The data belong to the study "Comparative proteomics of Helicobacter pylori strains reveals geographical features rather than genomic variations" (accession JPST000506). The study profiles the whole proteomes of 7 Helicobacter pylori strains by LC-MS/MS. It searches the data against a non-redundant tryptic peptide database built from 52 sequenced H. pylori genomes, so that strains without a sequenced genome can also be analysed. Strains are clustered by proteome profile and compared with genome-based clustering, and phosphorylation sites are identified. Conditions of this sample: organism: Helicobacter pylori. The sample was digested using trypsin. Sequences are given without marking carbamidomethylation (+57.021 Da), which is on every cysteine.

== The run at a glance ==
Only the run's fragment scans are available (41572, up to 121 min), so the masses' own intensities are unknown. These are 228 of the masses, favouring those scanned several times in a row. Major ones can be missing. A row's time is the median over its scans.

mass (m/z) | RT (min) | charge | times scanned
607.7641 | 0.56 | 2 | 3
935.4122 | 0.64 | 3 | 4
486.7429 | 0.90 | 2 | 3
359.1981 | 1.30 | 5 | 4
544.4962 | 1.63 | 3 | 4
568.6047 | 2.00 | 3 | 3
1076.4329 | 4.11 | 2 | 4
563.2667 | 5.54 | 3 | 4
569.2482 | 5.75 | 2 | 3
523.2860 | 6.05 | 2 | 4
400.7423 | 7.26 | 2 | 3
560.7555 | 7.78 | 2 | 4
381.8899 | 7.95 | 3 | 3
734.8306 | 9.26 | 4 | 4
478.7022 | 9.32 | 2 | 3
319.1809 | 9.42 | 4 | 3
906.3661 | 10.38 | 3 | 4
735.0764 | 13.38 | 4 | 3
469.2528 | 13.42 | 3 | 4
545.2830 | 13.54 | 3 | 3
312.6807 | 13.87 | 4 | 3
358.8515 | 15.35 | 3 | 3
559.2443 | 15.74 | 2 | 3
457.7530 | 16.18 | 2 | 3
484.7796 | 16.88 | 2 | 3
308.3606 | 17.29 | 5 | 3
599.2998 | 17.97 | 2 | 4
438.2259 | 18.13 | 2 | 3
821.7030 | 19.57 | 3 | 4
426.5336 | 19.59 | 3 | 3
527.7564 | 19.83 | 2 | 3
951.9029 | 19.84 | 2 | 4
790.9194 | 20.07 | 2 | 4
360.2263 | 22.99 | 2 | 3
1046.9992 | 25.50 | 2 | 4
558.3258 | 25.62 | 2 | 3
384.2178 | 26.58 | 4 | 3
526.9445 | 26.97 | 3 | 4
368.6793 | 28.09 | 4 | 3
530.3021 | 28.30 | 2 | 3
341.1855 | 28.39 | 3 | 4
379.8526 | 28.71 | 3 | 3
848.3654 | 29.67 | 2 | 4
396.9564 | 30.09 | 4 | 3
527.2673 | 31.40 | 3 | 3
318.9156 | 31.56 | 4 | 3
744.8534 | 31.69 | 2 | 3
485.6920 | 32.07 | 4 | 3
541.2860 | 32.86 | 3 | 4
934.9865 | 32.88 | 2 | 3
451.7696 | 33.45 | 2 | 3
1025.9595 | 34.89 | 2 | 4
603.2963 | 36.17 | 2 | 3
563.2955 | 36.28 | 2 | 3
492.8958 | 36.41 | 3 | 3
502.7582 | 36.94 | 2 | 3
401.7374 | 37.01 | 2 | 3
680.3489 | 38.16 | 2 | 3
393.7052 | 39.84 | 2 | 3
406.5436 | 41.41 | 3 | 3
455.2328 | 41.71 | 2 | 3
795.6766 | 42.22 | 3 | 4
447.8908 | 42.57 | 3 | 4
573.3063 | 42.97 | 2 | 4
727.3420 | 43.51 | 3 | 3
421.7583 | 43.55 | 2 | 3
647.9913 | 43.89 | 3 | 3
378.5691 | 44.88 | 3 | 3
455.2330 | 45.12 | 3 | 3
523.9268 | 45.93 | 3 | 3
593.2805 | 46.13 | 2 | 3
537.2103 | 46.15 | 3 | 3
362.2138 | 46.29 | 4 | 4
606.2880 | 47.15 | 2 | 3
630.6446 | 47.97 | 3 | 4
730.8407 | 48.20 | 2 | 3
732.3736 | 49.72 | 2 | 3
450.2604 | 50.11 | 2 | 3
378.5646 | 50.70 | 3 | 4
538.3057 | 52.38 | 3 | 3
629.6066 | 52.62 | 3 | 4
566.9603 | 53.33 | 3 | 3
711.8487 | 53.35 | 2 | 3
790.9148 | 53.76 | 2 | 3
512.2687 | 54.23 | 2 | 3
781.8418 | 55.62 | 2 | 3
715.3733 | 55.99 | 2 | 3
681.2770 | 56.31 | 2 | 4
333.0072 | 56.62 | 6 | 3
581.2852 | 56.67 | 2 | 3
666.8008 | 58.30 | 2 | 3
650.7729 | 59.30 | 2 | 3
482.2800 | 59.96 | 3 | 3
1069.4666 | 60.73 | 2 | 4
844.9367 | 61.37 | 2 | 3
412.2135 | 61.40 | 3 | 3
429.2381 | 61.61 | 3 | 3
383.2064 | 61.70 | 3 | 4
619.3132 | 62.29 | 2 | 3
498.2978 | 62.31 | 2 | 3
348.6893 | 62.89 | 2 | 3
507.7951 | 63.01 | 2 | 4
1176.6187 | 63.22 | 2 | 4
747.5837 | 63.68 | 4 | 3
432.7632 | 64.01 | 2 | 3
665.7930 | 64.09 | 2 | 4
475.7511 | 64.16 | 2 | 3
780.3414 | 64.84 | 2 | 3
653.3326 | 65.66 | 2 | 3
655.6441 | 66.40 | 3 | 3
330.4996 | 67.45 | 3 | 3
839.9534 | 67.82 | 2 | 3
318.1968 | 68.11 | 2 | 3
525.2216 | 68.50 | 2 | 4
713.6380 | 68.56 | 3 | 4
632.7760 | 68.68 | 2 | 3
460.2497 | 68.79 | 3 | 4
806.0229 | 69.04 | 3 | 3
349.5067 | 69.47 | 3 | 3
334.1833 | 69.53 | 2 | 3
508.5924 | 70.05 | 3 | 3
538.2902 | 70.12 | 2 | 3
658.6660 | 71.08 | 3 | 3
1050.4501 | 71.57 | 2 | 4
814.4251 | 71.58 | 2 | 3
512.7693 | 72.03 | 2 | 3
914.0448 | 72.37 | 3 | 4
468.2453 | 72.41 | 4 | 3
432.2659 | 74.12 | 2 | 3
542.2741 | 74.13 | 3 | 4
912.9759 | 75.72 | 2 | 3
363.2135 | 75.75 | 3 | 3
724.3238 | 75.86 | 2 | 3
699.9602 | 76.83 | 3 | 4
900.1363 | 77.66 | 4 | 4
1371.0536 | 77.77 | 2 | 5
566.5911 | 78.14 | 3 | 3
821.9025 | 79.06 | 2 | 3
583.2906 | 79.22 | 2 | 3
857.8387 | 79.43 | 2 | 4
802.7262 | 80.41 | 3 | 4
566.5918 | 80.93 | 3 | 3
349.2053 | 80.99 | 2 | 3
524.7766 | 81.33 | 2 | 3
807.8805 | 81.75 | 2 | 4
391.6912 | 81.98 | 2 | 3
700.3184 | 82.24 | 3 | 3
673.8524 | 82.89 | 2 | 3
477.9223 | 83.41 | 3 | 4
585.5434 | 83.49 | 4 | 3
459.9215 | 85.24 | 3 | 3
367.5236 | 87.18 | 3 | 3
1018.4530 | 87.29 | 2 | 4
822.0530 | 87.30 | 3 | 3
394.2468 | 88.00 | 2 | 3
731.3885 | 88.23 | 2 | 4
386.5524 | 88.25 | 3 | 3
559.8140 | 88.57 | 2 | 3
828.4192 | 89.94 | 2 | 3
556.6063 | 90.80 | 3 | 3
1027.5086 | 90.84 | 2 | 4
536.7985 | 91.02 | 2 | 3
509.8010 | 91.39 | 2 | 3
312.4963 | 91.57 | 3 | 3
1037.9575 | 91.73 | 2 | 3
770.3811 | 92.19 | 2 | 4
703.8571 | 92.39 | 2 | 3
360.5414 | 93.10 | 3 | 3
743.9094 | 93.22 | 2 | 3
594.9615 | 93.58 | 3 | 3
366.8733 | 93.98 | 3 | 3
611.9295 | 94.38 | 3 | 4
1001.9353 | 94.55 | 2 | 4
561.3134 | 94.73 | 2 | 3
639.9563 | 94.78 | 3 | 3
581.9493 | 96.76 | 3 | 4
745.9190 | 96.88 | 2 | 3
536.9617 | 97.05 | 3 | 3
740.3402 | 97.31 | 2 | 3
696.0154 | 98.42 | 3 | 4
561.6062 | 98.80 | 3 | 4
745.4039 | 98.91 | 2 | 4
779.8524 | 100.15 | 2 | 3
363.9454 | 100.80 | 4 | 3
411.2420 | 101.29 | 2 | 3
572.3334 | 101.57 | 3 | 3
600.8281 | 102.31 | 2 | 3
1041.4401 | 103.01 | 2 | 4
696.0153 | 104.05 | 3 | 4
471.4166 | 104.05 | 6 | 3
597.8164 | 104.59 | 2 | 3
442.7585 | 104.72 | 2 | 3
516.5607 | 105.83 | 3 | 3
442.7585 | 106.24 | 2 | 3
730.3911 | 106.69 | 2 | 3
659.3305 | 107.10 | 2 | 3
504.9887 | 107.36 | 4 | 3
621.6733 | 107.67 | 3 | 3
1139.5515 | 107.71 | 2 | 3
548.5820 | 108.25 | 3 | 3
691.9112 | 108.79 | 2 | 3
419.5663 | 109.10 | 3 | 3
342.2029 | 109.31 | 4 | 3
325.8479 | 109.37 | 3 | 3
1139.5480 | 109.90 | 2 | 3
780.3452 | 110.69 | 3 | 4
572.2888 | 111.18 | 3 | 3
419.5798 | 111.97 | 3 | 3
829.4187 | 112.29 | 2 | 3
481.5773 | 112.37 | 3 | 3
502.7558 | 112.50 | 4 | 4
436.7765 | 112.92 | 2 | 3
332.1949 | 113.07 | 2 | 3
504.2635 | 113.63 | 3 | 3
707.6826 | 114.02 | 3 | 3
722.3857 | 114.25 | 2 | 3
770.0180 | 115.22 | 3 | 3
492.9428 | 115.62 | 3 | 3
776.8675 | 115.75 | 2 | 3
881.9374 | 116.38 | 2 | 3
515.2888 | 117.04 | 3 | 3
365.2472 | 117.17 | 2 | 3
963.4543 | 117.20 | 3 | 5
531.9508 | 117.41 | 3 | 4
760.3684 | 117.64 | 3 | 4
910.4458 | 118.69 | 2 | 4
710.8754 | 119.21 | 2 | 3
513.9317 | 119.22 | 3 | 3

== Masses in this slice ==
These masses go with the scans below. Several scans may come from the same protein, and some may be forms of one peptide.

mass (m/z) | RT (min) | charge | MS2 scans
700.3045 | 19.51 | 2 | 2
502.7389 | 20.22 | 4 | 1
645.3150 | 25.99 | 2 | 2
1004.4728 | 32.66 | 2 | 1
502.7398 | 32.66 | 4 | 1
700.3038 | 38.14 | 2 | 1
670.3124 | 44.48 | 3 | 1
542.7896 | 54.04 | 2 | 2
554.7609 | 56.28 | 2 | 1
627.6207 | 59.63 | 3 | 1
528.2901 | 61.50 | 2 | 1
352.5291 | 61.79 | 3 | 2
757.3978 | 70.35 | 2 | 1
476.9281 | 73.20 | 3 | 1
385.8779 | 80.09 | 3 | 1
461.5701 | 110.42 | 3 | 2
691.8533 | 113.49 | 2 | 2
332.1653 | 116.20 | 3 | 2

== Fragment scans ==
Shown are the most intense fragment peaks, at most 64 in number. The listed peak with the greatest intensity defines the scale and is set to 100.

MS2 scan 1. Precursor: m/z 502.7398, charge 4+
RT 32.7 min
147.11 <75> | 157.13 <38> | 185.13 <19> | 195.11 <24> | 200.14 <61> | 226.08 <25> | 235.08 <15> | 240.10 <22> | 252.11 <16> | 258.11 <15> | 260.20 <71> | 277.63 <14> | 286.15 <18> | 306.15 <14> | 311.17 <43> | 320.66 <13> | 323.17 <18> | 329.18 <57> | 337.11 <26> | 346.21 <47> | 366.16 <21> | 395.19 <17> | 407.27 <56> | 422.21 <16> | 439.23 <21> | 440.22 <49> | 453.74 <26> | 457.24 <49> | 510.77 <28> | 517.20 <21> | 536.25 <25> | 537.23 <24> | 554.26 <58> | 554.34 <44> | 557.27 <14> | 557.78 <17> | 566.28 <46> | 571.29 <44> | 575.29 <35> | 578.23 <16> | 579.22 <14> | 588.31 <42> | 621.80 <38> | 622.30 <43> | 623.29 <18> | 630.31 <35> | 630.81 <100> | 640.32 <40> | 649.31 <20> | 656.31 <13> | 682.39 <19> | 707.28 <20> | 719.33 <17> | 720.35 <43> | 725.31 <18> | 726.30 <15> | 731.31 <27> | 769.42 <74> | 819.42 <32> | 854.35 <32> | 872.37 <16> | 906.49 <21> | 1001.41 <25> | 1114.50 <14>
What each peak is: 147.11 = y1; 260.20 = y2; 407.27 = y3; 554.34 = y4; 682.39 = y5; 769.42 = y6; 906.49 = y7; 453.74 = y7 2+; 510.77 = y8 2+; 575.29 = y9 2+; 719.33 = y11 2+; 200.14 = b2; 329.18 = b3; 457.24 = b4; 571.29 = b5; 286.15 = b5 2+; 731.31 = b6; 366.16 = b6 2+; 566.28 = y9-H2O 2+; 630.31 = y10-H2O 2+; 630.81 = y10-NH3 2+; 311.17 = b3-H2O; 439.23 = b4-H2O; 440.22 = b4-NH3; 554.26 = b5-NH3; 277.63 = b5-NH3 2+; 240.10 = internal-EQ-H2O; 252.11 = internal-NH; 258.11 = internal-EQ
Best candidate: KAEQNCQENHSQFFIK, secure

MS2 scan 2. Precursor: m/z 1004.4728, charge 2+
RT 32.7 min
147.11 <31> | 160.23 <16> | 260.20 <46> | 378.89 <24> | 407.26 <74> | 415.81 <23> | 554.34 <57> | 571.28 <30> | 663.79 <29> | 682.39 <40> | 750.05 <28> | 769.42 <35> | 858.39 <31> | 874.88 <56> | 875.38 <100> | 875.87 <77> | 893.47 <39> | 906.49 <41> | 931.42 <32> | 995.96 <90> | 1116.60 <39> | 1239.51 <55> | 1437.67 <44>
The same neutral mass as scan 1, in a different charge state and at about the same time. The peaks in common include that scan's b5, y1, y2, y3, y4, y5, y6 and y7.
What each peak is: 147.11 = y1; 260.20 = y2; 407.26 = y3; 554.34 = y4; 682.39 = y5; 769.42 = y6; 906.49 = y7; 1437.67 = y11; 571.28 = b5; 1239.51 = b10; 874.88 = b14 2+; 931.42 = b15 2+; 995.96 = parent-NH3 2+; 875.38 = b14 2+ 13C
Best candidate: KAEQNCQENHSQFFIK, secure

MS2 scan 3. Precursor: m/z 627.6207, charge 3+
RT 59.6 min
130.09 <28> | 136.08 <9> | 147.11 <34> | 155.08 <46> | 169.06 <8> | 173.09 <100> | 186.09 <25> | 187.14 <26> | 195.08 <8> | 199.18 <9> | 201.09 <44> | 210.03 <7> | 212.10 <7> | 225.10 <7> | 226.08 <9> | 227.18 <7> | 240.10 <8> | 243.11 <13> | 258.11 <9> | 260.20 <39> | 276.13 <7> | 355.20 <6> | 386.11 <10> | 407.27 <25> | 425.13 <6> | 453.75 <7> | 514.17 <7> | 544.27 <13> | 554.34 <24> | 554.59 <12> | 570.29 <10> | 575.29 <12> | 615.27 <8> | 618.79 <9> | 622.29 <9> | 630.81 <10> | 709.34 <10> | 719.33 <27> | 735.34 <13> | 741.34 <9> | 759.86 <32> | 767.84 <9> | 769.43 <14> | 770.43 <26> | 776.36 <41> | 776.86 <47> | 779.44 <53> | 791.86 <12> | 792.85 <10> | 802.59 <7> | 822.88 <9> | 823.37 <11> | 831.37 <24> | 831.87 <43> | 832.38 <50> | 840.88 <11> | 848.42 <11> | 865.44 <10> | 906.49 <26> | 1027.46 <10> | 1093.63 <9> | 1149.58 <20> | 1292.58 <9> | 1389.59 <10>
What each peak is: 147.11 = y1; 260.20 = y2; 407.27 = y3; 554.34 = y4; 769.43 = y6; 906.49 = y7; 453.75 = y7 2+; 1149.58 = y9; 575.29 = y9 2+; 719.33 = y11 2+; 776.36 = y12 2+; 201.09 = b2; 130.09 = y1-NH3; 630.81 = y10-NH3 2+; 767.84 = y12-NH3 2+; 831.37 = y13-H2O 2+; 831.87 = y13-NH3 2+; 173.09 = a2; 225.10 = internal-HS; 240.10 = internal-EQ-H2O; 243.11 = internal-QN; 258.11 = internal-EQ; 276.13 = internal-QF; 770.43 = y6 13C; 776.86 = y12 2+ 13C
Best candidate: AEQNCQENHSQFFIK picked at isotope +1, secure

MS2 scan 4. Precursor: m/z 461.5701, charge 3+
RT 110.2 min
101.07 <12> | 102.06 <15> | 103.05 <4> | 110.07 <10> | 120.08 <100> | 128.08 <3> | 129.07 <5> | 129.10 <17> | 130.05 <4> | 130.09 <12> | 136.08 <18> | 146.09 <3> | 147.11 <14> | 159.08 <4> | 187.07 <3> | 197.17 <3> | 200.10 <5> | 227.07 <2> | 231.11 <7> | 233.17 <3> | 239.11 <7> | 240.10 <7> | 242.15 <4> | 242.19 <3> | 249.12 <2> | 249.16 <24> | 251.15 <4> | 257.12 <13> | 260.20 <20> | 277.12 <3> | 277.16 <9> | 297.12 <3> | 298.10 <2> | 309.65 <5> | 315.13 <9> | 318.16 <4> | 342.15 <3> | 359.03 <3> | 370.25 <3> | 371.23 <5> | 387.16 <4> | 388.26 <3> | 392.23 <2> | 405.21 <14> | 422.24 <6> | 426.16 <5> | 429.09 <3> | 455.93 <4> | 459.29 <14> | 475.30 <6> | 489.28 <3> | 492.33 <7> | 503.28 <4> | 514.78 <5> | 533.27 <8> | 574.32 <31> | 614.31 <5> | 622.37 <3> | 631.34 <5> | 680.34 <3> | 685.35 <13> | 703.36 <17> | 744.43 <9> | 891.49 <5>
What each peak is: 147.11 = y1; 260.20 = y2; 388.26 = y3; 459.29 = y4; 574.32 = y5; 703.36 = y6; 277.16 = b2; 405.21 = b3; 533.27 = b4; 680.34 = b5; 129.10 = y1-H2O; 130.09 = y1-NH3; 370.25 = y3-H2O; 371.23 = y3-NH3; 685.35 = y6-H2O; 249.16 = a2; 159.08 = internal-DA-CO; 187.07 = internal-DA; 200.10 = internal-AQ; 242.15 = internal-IQ; 249.12 = internal-FE-CO; 257.12 = internal-QQ; 277.12 = internal-FE; 315.13 = internal-DAQ; 101.07 = Imm-Q; 102.06 = Imm-E; 120.08 = Imm-F; 136.08 = Imm-Y
Best candidate: YIQQFEDAQLK, secure
Probably co-isolated: KLIHFLQNELK, charge 3, m/z 461.61; its peaks: 242.19 = b2; 492.33 = b4; 503.28 = y4; 631.34 = y5; 744.43 = y6; 891.49 = y7

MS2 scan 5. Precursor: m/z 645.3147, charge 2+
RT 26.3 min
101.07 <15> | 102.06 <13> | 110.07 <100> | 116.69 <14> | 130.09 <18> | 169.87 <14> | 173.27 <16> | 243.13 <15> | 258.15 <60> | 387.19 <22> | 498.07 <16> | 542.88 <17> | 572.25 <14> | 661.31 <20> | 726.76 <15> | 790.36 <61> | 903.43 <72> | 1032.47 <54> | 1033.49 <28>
What each peak is: 661.31 = y5; 790.36 = y6; 903.43 = y7; 1032.47 = y8; 258.15 = b3; 387.19 = b4; 130.09 = y1-NH3; 243.13 = internal-IE; 101.07 = Imm-Q; 102.06 = Imm-E
Best candidate: SGIELEQEEQK, probable

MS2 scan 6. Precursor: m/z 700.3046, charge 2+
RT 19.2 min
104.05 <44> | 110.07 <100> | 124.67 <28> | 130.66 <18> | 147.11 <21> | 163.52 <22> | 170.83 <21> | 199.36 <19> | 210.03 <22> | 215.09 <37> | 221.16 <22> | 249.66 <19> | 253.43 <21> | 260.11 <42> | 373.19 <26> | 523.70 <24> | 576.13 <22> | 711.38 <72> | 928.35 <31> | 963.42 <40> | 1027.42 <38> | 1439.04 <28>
What each peak is: 928.35 = y8; 1027.42 = y9; 260.11 = b3; 373.19 = b4; 963.42 = y9-CH4SO; 104.05 = Imm-M
Best candidate: GAMIVM[+15.9949]DM[+15.9949]ADSAR, probable

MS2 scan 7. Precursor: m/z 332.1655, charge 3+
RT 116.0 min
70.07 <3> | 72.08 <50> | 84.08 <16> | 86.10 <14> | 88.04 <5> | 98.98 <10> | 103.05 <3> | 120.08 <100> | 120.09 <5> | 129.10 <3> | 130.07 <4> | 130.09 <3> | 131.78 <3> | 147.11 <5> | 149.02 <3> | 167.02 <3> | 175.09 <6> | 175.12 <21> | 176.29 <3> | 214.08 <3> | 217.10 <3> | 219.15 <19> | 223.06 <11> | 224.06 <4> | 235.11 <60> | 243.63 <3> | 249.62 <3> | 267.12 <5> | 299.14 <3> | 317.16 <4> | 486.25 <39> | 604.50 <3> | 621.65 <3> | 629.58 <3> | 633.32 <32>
What each peak is: nothing assigned
Best candidate: unidentified

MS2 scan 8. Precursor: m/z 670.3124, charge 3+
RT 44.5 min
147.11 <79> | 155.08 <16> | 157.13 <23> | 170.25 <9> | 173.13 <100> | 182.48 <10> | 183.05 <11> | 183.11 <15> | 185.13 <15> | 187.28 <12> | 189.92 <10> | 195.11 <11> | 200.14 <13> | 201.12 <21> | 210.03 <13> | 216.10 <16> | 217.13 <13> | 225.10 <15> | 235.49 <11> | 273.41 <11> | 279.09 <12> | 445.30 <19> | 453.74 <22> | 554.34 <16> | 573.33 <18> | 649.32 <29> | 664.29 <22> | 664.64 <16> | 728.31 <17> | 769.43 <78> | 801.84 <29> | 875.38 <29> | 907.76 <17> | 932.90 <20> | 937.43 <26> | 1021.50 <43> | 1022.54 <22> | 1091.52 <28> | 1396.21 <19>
What each peak is: 147.11 = y1; 554.34 = y4; 769.43 = y6; 453.74 = y7 2+; 1021.50 = y8; 200.14 = b2; 728.31 = b12 2+; 801.84 = b13 2+; 875.38 = b14 2+; 183.11 = b2-NH3; 664.64 = parent-NH3 3+
Best candidate: KAEQNCQEN[+0.9840]HSQFFIK, uncertain / KAEQN[+0.9840]CQENHSQFFIK, outside chance / KAEQNCQ[+0.9840]ENHSQFFIK, outside chance / KAEQ[+0.9840]NCQENHSQFFIK, outside chance

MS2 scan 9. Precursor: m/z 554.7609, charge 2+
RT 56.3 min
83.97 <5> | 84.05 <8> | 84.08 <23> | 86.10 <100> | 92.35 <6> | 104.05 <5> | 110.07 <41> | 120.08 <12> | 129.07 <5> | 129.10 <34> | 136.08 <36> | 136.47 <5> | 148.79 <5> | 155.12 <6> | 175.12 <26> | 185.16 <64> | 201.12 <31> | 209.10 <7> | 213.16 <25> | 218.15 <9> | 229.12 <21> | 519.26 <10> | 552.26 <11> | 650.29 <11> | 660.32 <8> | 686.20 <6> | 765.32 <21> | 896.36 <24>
What each peak is: 175.12 = y1; 519.26 = y5; 650.29 = y6; 765.32 = y7; 896.36 = y8; 213.16 = b2; 185.16 = a2; 86.10 = Imm-L/I; 104.05 = Imm-M
Best candidate: IVMDMADSAR, secure

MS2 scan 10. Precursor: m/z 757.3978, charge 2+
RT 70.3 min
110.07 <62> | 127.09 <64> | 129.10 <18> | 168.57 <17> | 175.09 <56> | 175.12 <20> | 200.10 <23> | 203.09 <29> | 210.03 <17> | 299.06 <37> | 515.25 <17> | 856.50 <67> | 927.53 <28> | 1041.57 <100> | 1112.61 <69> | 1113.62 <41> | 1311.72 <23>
What each peak is: 175.12 = y1; 856.50 = y7; 927.53 = y8; 1041.57 = y9; 1112.61 = y10; 1311.72 = y12; 203.09 = b2; 175.09 = a2; 200.10 = internal-AQ
Best candidate: AMAQANAVQQNVLR, probable

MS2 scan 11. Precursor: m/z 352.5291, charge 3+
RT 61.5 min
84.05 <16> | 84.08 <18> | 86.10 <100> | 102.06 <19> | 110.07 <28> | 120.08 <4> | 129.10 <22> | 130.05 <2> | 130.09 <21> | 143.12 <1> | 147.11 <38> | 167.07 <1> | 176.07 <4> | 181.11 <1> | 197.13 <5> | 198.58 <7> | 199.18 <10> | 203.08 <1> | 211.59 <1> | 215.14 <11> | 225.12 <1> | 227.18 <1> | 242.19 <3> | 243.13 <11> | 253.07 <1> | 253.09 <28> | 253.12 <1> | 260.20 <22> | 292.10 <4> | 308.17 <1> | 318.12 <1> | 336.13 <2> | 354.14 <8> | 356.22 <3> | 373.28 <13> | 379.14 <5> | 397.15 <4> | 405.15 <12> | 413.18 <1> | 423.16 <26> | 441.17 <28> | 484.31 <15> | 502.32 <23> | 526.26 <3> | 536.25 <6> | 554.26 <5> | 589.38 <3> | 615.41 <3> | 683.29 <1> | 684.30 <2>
What each peak is: 147.11 = y1; 260.20 = y2; 373.28 = y3; 502.32 = y4; 615.41 = y5; 253.09 = b2; 354.14 = b3; 441.17 = b4; 554.26 = b5; 683.29 = b6; 129.10 = y1-H2O; 130.09 = y1-NH3; 242.19 = y2-H2O; 484.31 = y4-H2O; 336.13 = b3-H2O; 423.16 = b4-H2O; 536.25 = b5-H2O; 413.18 = a4; 526.26 = a5; 199.18 = internal-LL-CO; 215.14 = internal-LE-CO; 225.12 = internal-LE-H2O; 227.18 = internal-LL; 243.13 = internal-LE; 356.22 = internal-LEL; 84.05 = Imm-E-H2O; 84.08 = Imm-K-NH3; 86.10 = Imm-L/I; 102.06 = Imm-E; 110.07 = Imm-H
Best candidate: HDTSLELLK, secure

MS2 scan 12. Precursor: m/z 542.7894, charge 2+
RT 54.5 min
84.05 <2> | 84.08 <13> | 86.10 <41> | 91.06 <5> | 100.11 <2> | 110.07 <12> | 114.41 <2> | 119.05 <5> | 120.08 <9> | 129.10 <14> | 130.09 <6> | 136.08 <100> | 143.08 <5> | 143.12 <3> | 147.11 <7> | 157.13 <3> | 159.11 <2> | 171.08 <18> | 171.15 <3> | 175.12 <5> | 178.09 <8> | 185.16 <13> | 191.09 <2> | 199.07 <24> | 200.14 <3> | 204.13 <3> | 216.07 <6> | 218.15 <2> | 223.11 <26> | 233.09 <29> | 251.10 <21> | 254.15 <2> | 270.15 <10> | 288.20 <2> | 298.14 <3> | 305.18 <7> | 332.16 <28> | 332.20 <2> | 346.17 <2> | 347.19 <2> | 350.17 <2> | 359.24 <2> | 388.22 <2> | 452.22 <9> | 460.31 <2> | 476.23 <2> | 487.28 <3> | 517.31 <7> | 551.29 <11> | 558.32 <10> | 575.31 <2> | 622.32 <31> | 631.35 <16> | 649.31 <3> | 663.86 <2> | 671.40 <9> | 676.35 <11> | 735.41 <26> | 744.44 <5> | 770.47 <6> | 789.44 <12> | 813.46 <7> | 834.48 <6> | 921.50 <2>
What each peak is: 147.11 = y1; 204.13 = y2; 305.18 = y3; 452.22 = y4; 551.29 = y5; 622.32 = y6; 735.41 = y7; 834.48 = y8; 251.10 = b2; 350.17 = b3; 129.10 = y1-H2O; 130.09 = y1-NH3; 487.28 = y5-CH4SO; 558.32 = y6-CH4SO; 233.09 = b2-H2O; 332.16 = b3-H2O; 223.11 = a2; 84.08 = Imm-K-NH3; 86.10 = Imm-L/I; 136.08 = Imm-Y
Best candidate: YSVIAVM[+15.9949]TGK, secure

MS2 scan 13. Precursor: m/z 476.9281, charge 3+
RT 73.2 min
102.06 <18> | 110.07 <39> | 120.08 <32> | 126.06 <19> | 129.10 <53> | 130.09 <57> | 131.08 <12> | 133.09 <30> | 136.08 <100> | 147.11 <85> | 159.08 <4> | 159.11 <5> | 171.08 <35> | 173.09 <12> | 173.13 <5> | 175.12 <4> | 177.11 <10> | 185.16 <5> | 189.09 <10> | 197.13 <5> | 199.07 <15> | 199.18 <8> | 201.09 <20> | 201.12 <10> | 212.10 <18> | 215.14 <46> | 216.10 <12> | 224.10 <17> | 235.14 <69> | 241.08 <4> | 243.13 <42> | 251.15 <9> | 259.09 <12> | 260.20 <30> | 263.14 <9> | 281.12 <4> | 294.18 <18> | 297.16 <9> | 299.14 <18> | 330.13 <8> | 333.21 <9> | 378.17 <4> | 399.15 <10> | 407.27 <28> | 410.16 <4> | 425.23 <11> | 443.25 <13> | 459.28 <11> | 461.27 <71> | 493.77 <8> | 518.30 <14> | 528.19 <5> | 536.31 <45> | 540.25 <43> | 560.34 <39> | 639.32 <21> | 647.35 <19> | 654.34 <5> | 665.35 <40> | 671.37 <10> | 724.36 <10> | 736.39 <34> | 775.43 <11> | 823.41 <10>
What each peak is: 147.11 = y1; 333.21 = y3; 461.27 = y5; 560.34 = y6; 775.43 = y8; 493.77 = y10 2+; 243.13 = b2; 443.25 = b4; 654.34 = b6; 129.10 = y1-H2O; 130.09 = y1-NH3; 671.37 = y7-NH3; 724.36 = b7-NH3; 215.14 = a2; 216.10 = internal-GAS; 281.12 = internal-SPN-H2O; 299.14 = internal-SPN; 102.06 = Imm-E
Best candidate: LEISPNSQVGASVK, secure
Probably co-isolated: ESAEEFLK, charge 2, m/z 476.73; its peaks: 260.20 = y2; 407.27 = y3; 536.31 = y4; 665.35 = y5; 736.39 = y6

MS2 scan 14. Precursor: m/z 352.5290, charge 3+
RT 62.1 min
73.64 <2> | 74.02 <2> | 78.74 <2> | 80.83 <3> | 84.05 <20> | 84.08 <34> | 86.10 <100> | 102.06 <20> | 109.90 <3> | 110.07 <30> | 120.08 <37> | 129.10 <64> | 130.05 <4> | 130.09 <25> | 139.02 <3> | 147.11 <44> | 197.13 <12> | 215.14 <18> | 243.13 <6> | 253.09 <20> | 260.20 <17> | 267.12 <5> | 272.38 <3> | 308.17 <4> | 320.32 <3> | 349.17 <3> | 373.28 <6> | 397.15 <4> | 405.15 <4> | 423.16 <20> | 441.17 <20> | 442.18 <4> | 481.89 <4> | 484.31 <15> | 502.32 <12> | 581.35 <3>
The same precursor as scan 11. The peaks in common include scan 11's b2, b4, y1, y2, y3 and y4.
What each peak is: 147.11 = y1; 260.20 = y2; 373.28 = y3; 502.32 = y4; 253.09 = b2; 441.17 = b4; 129.10 = y1-H2O; 130.09 = y1-NH3; 484.31 = y4-H2O; 423.16 = b4-H2O; 215.14 = internal-LE-CO; 243.13 = internal-LE; 84.05 = Imm-E-H2O; 84.08 = Imm-K-NH3; 86.10 = Imm-L/I; 102.06 = Imm-E; 110.07 = Imm-H
Best candidate: HDTSLELLK, secure

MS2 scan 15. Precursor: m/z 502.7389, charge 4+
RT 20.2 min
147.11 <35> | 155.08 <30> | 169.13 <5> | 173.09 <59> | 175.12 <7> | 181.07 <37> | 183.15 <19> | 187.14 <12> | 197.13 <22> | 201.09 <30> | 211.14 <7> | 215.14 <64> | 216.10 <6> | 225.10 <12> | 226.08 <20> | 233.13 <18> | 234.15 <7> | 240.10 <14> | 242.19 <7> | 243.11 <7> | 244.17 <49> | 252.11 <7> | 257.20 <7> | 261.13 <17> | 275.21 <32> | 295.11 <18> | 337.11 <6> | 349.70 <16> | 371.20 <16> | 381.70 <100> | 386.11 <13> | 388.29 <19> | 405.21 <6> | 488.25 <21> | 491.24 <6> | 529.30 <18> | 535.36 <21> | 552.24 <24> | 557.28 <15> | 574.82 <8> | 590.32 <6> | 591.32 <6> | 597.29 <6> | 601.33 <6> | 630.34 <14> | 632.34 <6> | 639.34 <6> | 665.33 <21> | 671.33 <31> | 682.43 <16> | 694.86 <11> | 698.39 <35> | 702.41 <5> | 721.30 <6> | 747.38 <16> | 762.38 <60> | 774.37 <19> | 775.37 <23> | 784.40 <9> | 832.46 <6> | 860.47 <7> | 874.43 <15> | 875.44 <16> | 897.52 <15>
What each peak is: 147.11 = y1; 275.21 = y2; 388.29 = y3; 535.36 = y4; 682.43 = y5; 897.52 = y7; 574.82 = y9 2+; 639.34 = y10 2+; 201.09 = b2; 257.20 = y2-H2O; 694.86 = y11-NH3 2+; 173.09 = a2
Best candidate: AEQNCQENHSQFFIKK, secure
Probably co-isolated: EIPLM[+15.9949]TER, charge 2, m/z 502.76; its peaks: 175.12 = y1; 405.21 = y3; 552.24 = y4; 665.33 = y5; 762.38 = y6

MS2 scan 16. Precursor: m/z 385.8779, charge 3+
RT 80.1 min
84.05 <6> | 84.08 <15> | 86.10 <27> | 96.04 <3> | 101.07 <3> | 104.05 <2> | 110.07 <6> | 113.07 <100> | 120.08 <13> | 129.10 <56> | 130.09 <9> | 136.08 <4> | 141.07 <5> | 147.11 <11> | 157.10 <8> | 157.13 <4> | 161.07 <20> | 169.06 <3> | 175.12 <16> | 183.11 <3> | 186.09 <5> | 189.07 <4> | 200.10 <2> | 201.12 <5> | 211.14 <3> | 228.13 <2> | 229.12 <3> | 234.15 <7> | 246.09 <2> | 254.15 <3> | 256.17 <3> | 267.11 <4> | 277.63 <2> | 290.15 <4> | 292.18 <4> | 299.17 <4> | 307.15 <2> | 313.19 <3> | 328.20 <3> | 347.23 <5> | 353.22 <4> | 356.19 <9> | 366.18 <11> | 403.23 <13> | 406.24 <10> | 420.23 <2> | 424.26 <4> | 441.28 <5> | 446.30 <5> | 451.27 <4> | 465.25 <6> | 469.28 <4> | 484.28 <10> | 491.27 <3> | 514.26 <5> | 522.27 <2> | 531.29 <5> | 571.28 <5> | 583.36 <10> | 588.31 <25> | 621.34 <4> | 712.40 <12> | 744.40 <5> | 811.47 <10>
What each peak is: 147.11 = y1; 234.15 = y2; 347.23 = y3; 446.30 = y4; 583.36 = y5; 292.18 = y5 2+; 712.40 = y6; 811.47 = y7; 406.24 = y7 2+; 484.28 = y9 2+; 189.07 = b2; 246.09 = b3; 129.10 = y1-H2O; 130.09 = y1-NH3; 161.07 = a2; 256.17 = internal-GVV; 366.18 = internal-VEH; 465.25 = internal-VVEH; 84.05 = Imm-E-H2O; 84.08 = Imm-K-NH3; 86.10 = Imm-L/I; 104.05 = Imm-M; 110.07 = Imm-H
Best candidate: GMGVVEHVLSK, secure
Probably co-isolated: VGAAIGVGQLDR, charge 3, m/z 385.89; its peaks: 157.10 = b2; 175.12 = y1; 228.13 = b3; 290.15 = y2; 299.17 = b4; 403.23 = y3; 469.28 = b6; 531.29 = y4; 588.31 = y5; 744.40 = y7

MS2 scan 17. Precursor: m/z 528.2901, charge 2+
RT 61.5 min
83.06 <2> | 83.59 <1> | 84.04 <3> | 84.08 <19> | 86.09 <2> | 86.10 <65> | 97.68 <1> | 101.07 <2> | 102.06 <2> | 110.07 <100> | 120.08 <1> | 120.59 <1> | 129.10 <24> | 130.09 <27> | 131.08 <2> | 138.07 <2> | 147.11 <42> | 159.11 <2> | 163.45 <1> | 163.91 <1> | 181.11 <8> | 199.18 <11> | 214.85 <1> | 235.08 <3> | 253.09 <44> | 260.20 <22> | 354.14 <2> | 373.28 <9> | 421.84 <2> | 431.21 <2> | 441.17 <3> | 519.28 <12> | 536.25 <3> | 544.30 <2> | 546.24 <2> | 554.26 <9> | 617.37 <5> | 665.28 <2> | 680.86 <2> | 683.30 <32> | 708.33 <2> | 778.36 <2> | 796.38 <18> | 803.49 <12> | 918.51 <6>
Same neutral mass as scan 11, in a different charge state and at about the same time. Shared peaks include that scan's b2, b3, b4, b5, b6, y1, y2 and y3.
What each peak is: 147.11 = y1; 260.20 = y2; 373.28 = y3; 803.49 = y7; 918.51 = y8; 253.09 = b2; 354.14 = b3; 441.17 = b4; 554.26 = b5; 683.30 = b6; 796.38 = b7; 129.10 = y1-H2O; 130.09 = y1-NH3; 235.08 = b2-H2O; 536.25 = b5-H2O; 665.28 = b6-H2O; 778.36 = b7-H2O; 519.28 = parent-H2O 2+; 431.21 = internal-TSLE; 84.04 = Imm-E-H2O; 84.08 = Imm-K-NH3; 86.10 = Imm-L/I; 102.06 = Imm-E; 110.07 = Imm-H
Best candidate: HDTSLELLK, secure

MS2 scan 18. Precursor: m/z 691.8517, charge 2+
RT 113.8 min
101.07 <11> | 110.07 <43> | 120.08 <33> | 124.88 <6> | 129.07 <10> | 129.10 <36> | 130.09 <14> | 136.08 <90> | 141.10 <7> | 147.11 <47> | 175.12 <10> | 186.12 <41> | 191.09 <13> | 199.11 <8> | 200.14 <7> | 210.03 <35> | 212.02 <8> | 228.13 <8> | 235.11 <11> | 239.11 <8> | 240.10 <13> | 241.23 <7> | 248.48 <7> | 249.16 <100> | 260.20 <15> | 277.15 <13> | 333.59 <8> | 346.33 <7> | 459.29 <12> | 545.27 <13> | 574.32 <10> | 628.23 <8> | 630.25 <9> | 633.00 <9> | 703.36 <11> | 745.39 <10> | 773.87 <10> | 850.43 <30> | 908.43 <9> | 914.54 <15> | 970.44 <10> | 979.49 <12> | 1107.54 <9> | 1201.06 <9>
Same neutral mass as scan 4, at another charge, but 4 min later. The peaks in common include scan 4's b2, y1, y2, y4, y5 and y6.
What each peak is: 147.11 = y1; 260.20 = y2; 459.29 = y4; 574.32 = y5; 703.36 = y6; 850.43 = y7; 277.15 = b2; 129.10 = y1-H2O; 130.09 = y1-NH3; 545.27 = y9-NH3 2+; 249.16 = a2; 101.07 = Imm-Q; 120.08 = Imm-F; 136.08 = Imm-Y
Best candidate: YIQQFEDAQLK, secure

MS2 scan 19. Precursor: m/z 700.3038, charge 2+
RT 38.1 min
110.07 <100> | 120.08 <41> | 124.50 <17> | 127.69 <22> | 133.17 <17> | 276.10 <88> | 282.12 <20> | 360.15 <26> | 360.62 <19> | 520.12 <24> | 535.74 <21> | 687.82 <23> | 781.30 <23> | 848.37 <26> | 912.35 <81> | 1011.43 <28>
What each peak is: 781.30 = y7; 912.35 = y8; 1011.43 = y9; 276.10 = b3
Best candidate: GAM[+15.9949]IVMDM[+15.9949]ADSAR, uncertain / GAM[+15.9949]IVM[+15.9949]DMADSAR, uncertain

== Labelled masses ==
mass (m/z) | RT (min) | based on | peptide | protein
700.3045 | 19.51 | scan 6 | GAMIVM[+15.9949]DM[+15.9949]ADSAR | flaB
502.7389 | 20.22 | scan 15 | AEQNCQENHSQFFIKK | DUF874 family protein (A0AAD1DDM3)
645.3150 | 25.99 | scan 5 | SGIELEQEEQK | a variant or close relative of DUF874 family protein (A0AAD1DDM3)
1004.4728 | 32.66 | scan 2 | KAEQNCQENHSQFFIK | DUF874 family protein (A0AAD1DDM3)
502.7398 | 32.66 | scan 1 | KAEQNCQENHSQFFIK | DUF874 family protein (A0AAD1DDM3)
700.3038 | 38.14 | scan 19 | GAM[+15.9949]IVMDM[+15.9949]ADSAR (site uncertain) | flaB
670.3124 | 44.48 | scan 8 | KAEQNCQEN[+0.9840]HSQFFIK (site uncertain) | DUF874 family protein (A0AAD1DDM3)
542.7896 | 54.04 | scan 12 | YSVIAVM[+15.9949]TGK | thiM
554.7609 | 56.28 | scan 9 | IVMDMADSAR | flaB
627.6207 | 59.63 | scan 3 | AEQNCQENHSQFFIK picked at isotope +1 | DUF874 family protein (A0AAD1DDM3)
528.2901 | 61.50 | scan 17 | HDTSLELLK | thiM
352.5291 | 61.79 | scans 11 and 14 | HDTSLELLK | thiM
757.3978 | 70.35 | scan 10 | AMAQANAVQQNVLR | flaB
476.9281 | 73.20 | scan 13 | LEISPNSQVGASVK | Dihydroneopterin aldolase (A0ABD6QXW0)
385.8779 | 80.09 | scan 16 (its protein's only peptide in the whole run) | GMGVVEHVLSK | pth (rests on one peptide)
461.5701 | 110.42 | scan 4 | YIQQFEDAQLK | rplS
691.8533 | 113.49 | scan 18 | YIQQFEDAQLK | rplS
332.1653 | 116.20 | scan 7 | unknown | -

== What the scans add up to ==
- Scans 1, 2, 3, 5, 8 and 15: 4 peptides of DUF874 family protein (HPATCC43504_00315, A0AAD1DDM3) or of its close relatives.
- Scans 6, 9, 10 and 19: 3 peptides of Flagellin B (flaB, Q07911). These scans cover residues 423-435 and 498-511 of its 514 residues.
- Scans 11, 12, 14 and 17: 2 peptides of Hydroxyethylthiazole kinase (thiM, O25516). These scans cover residues 97-105 and 151-160 of its 259 residues.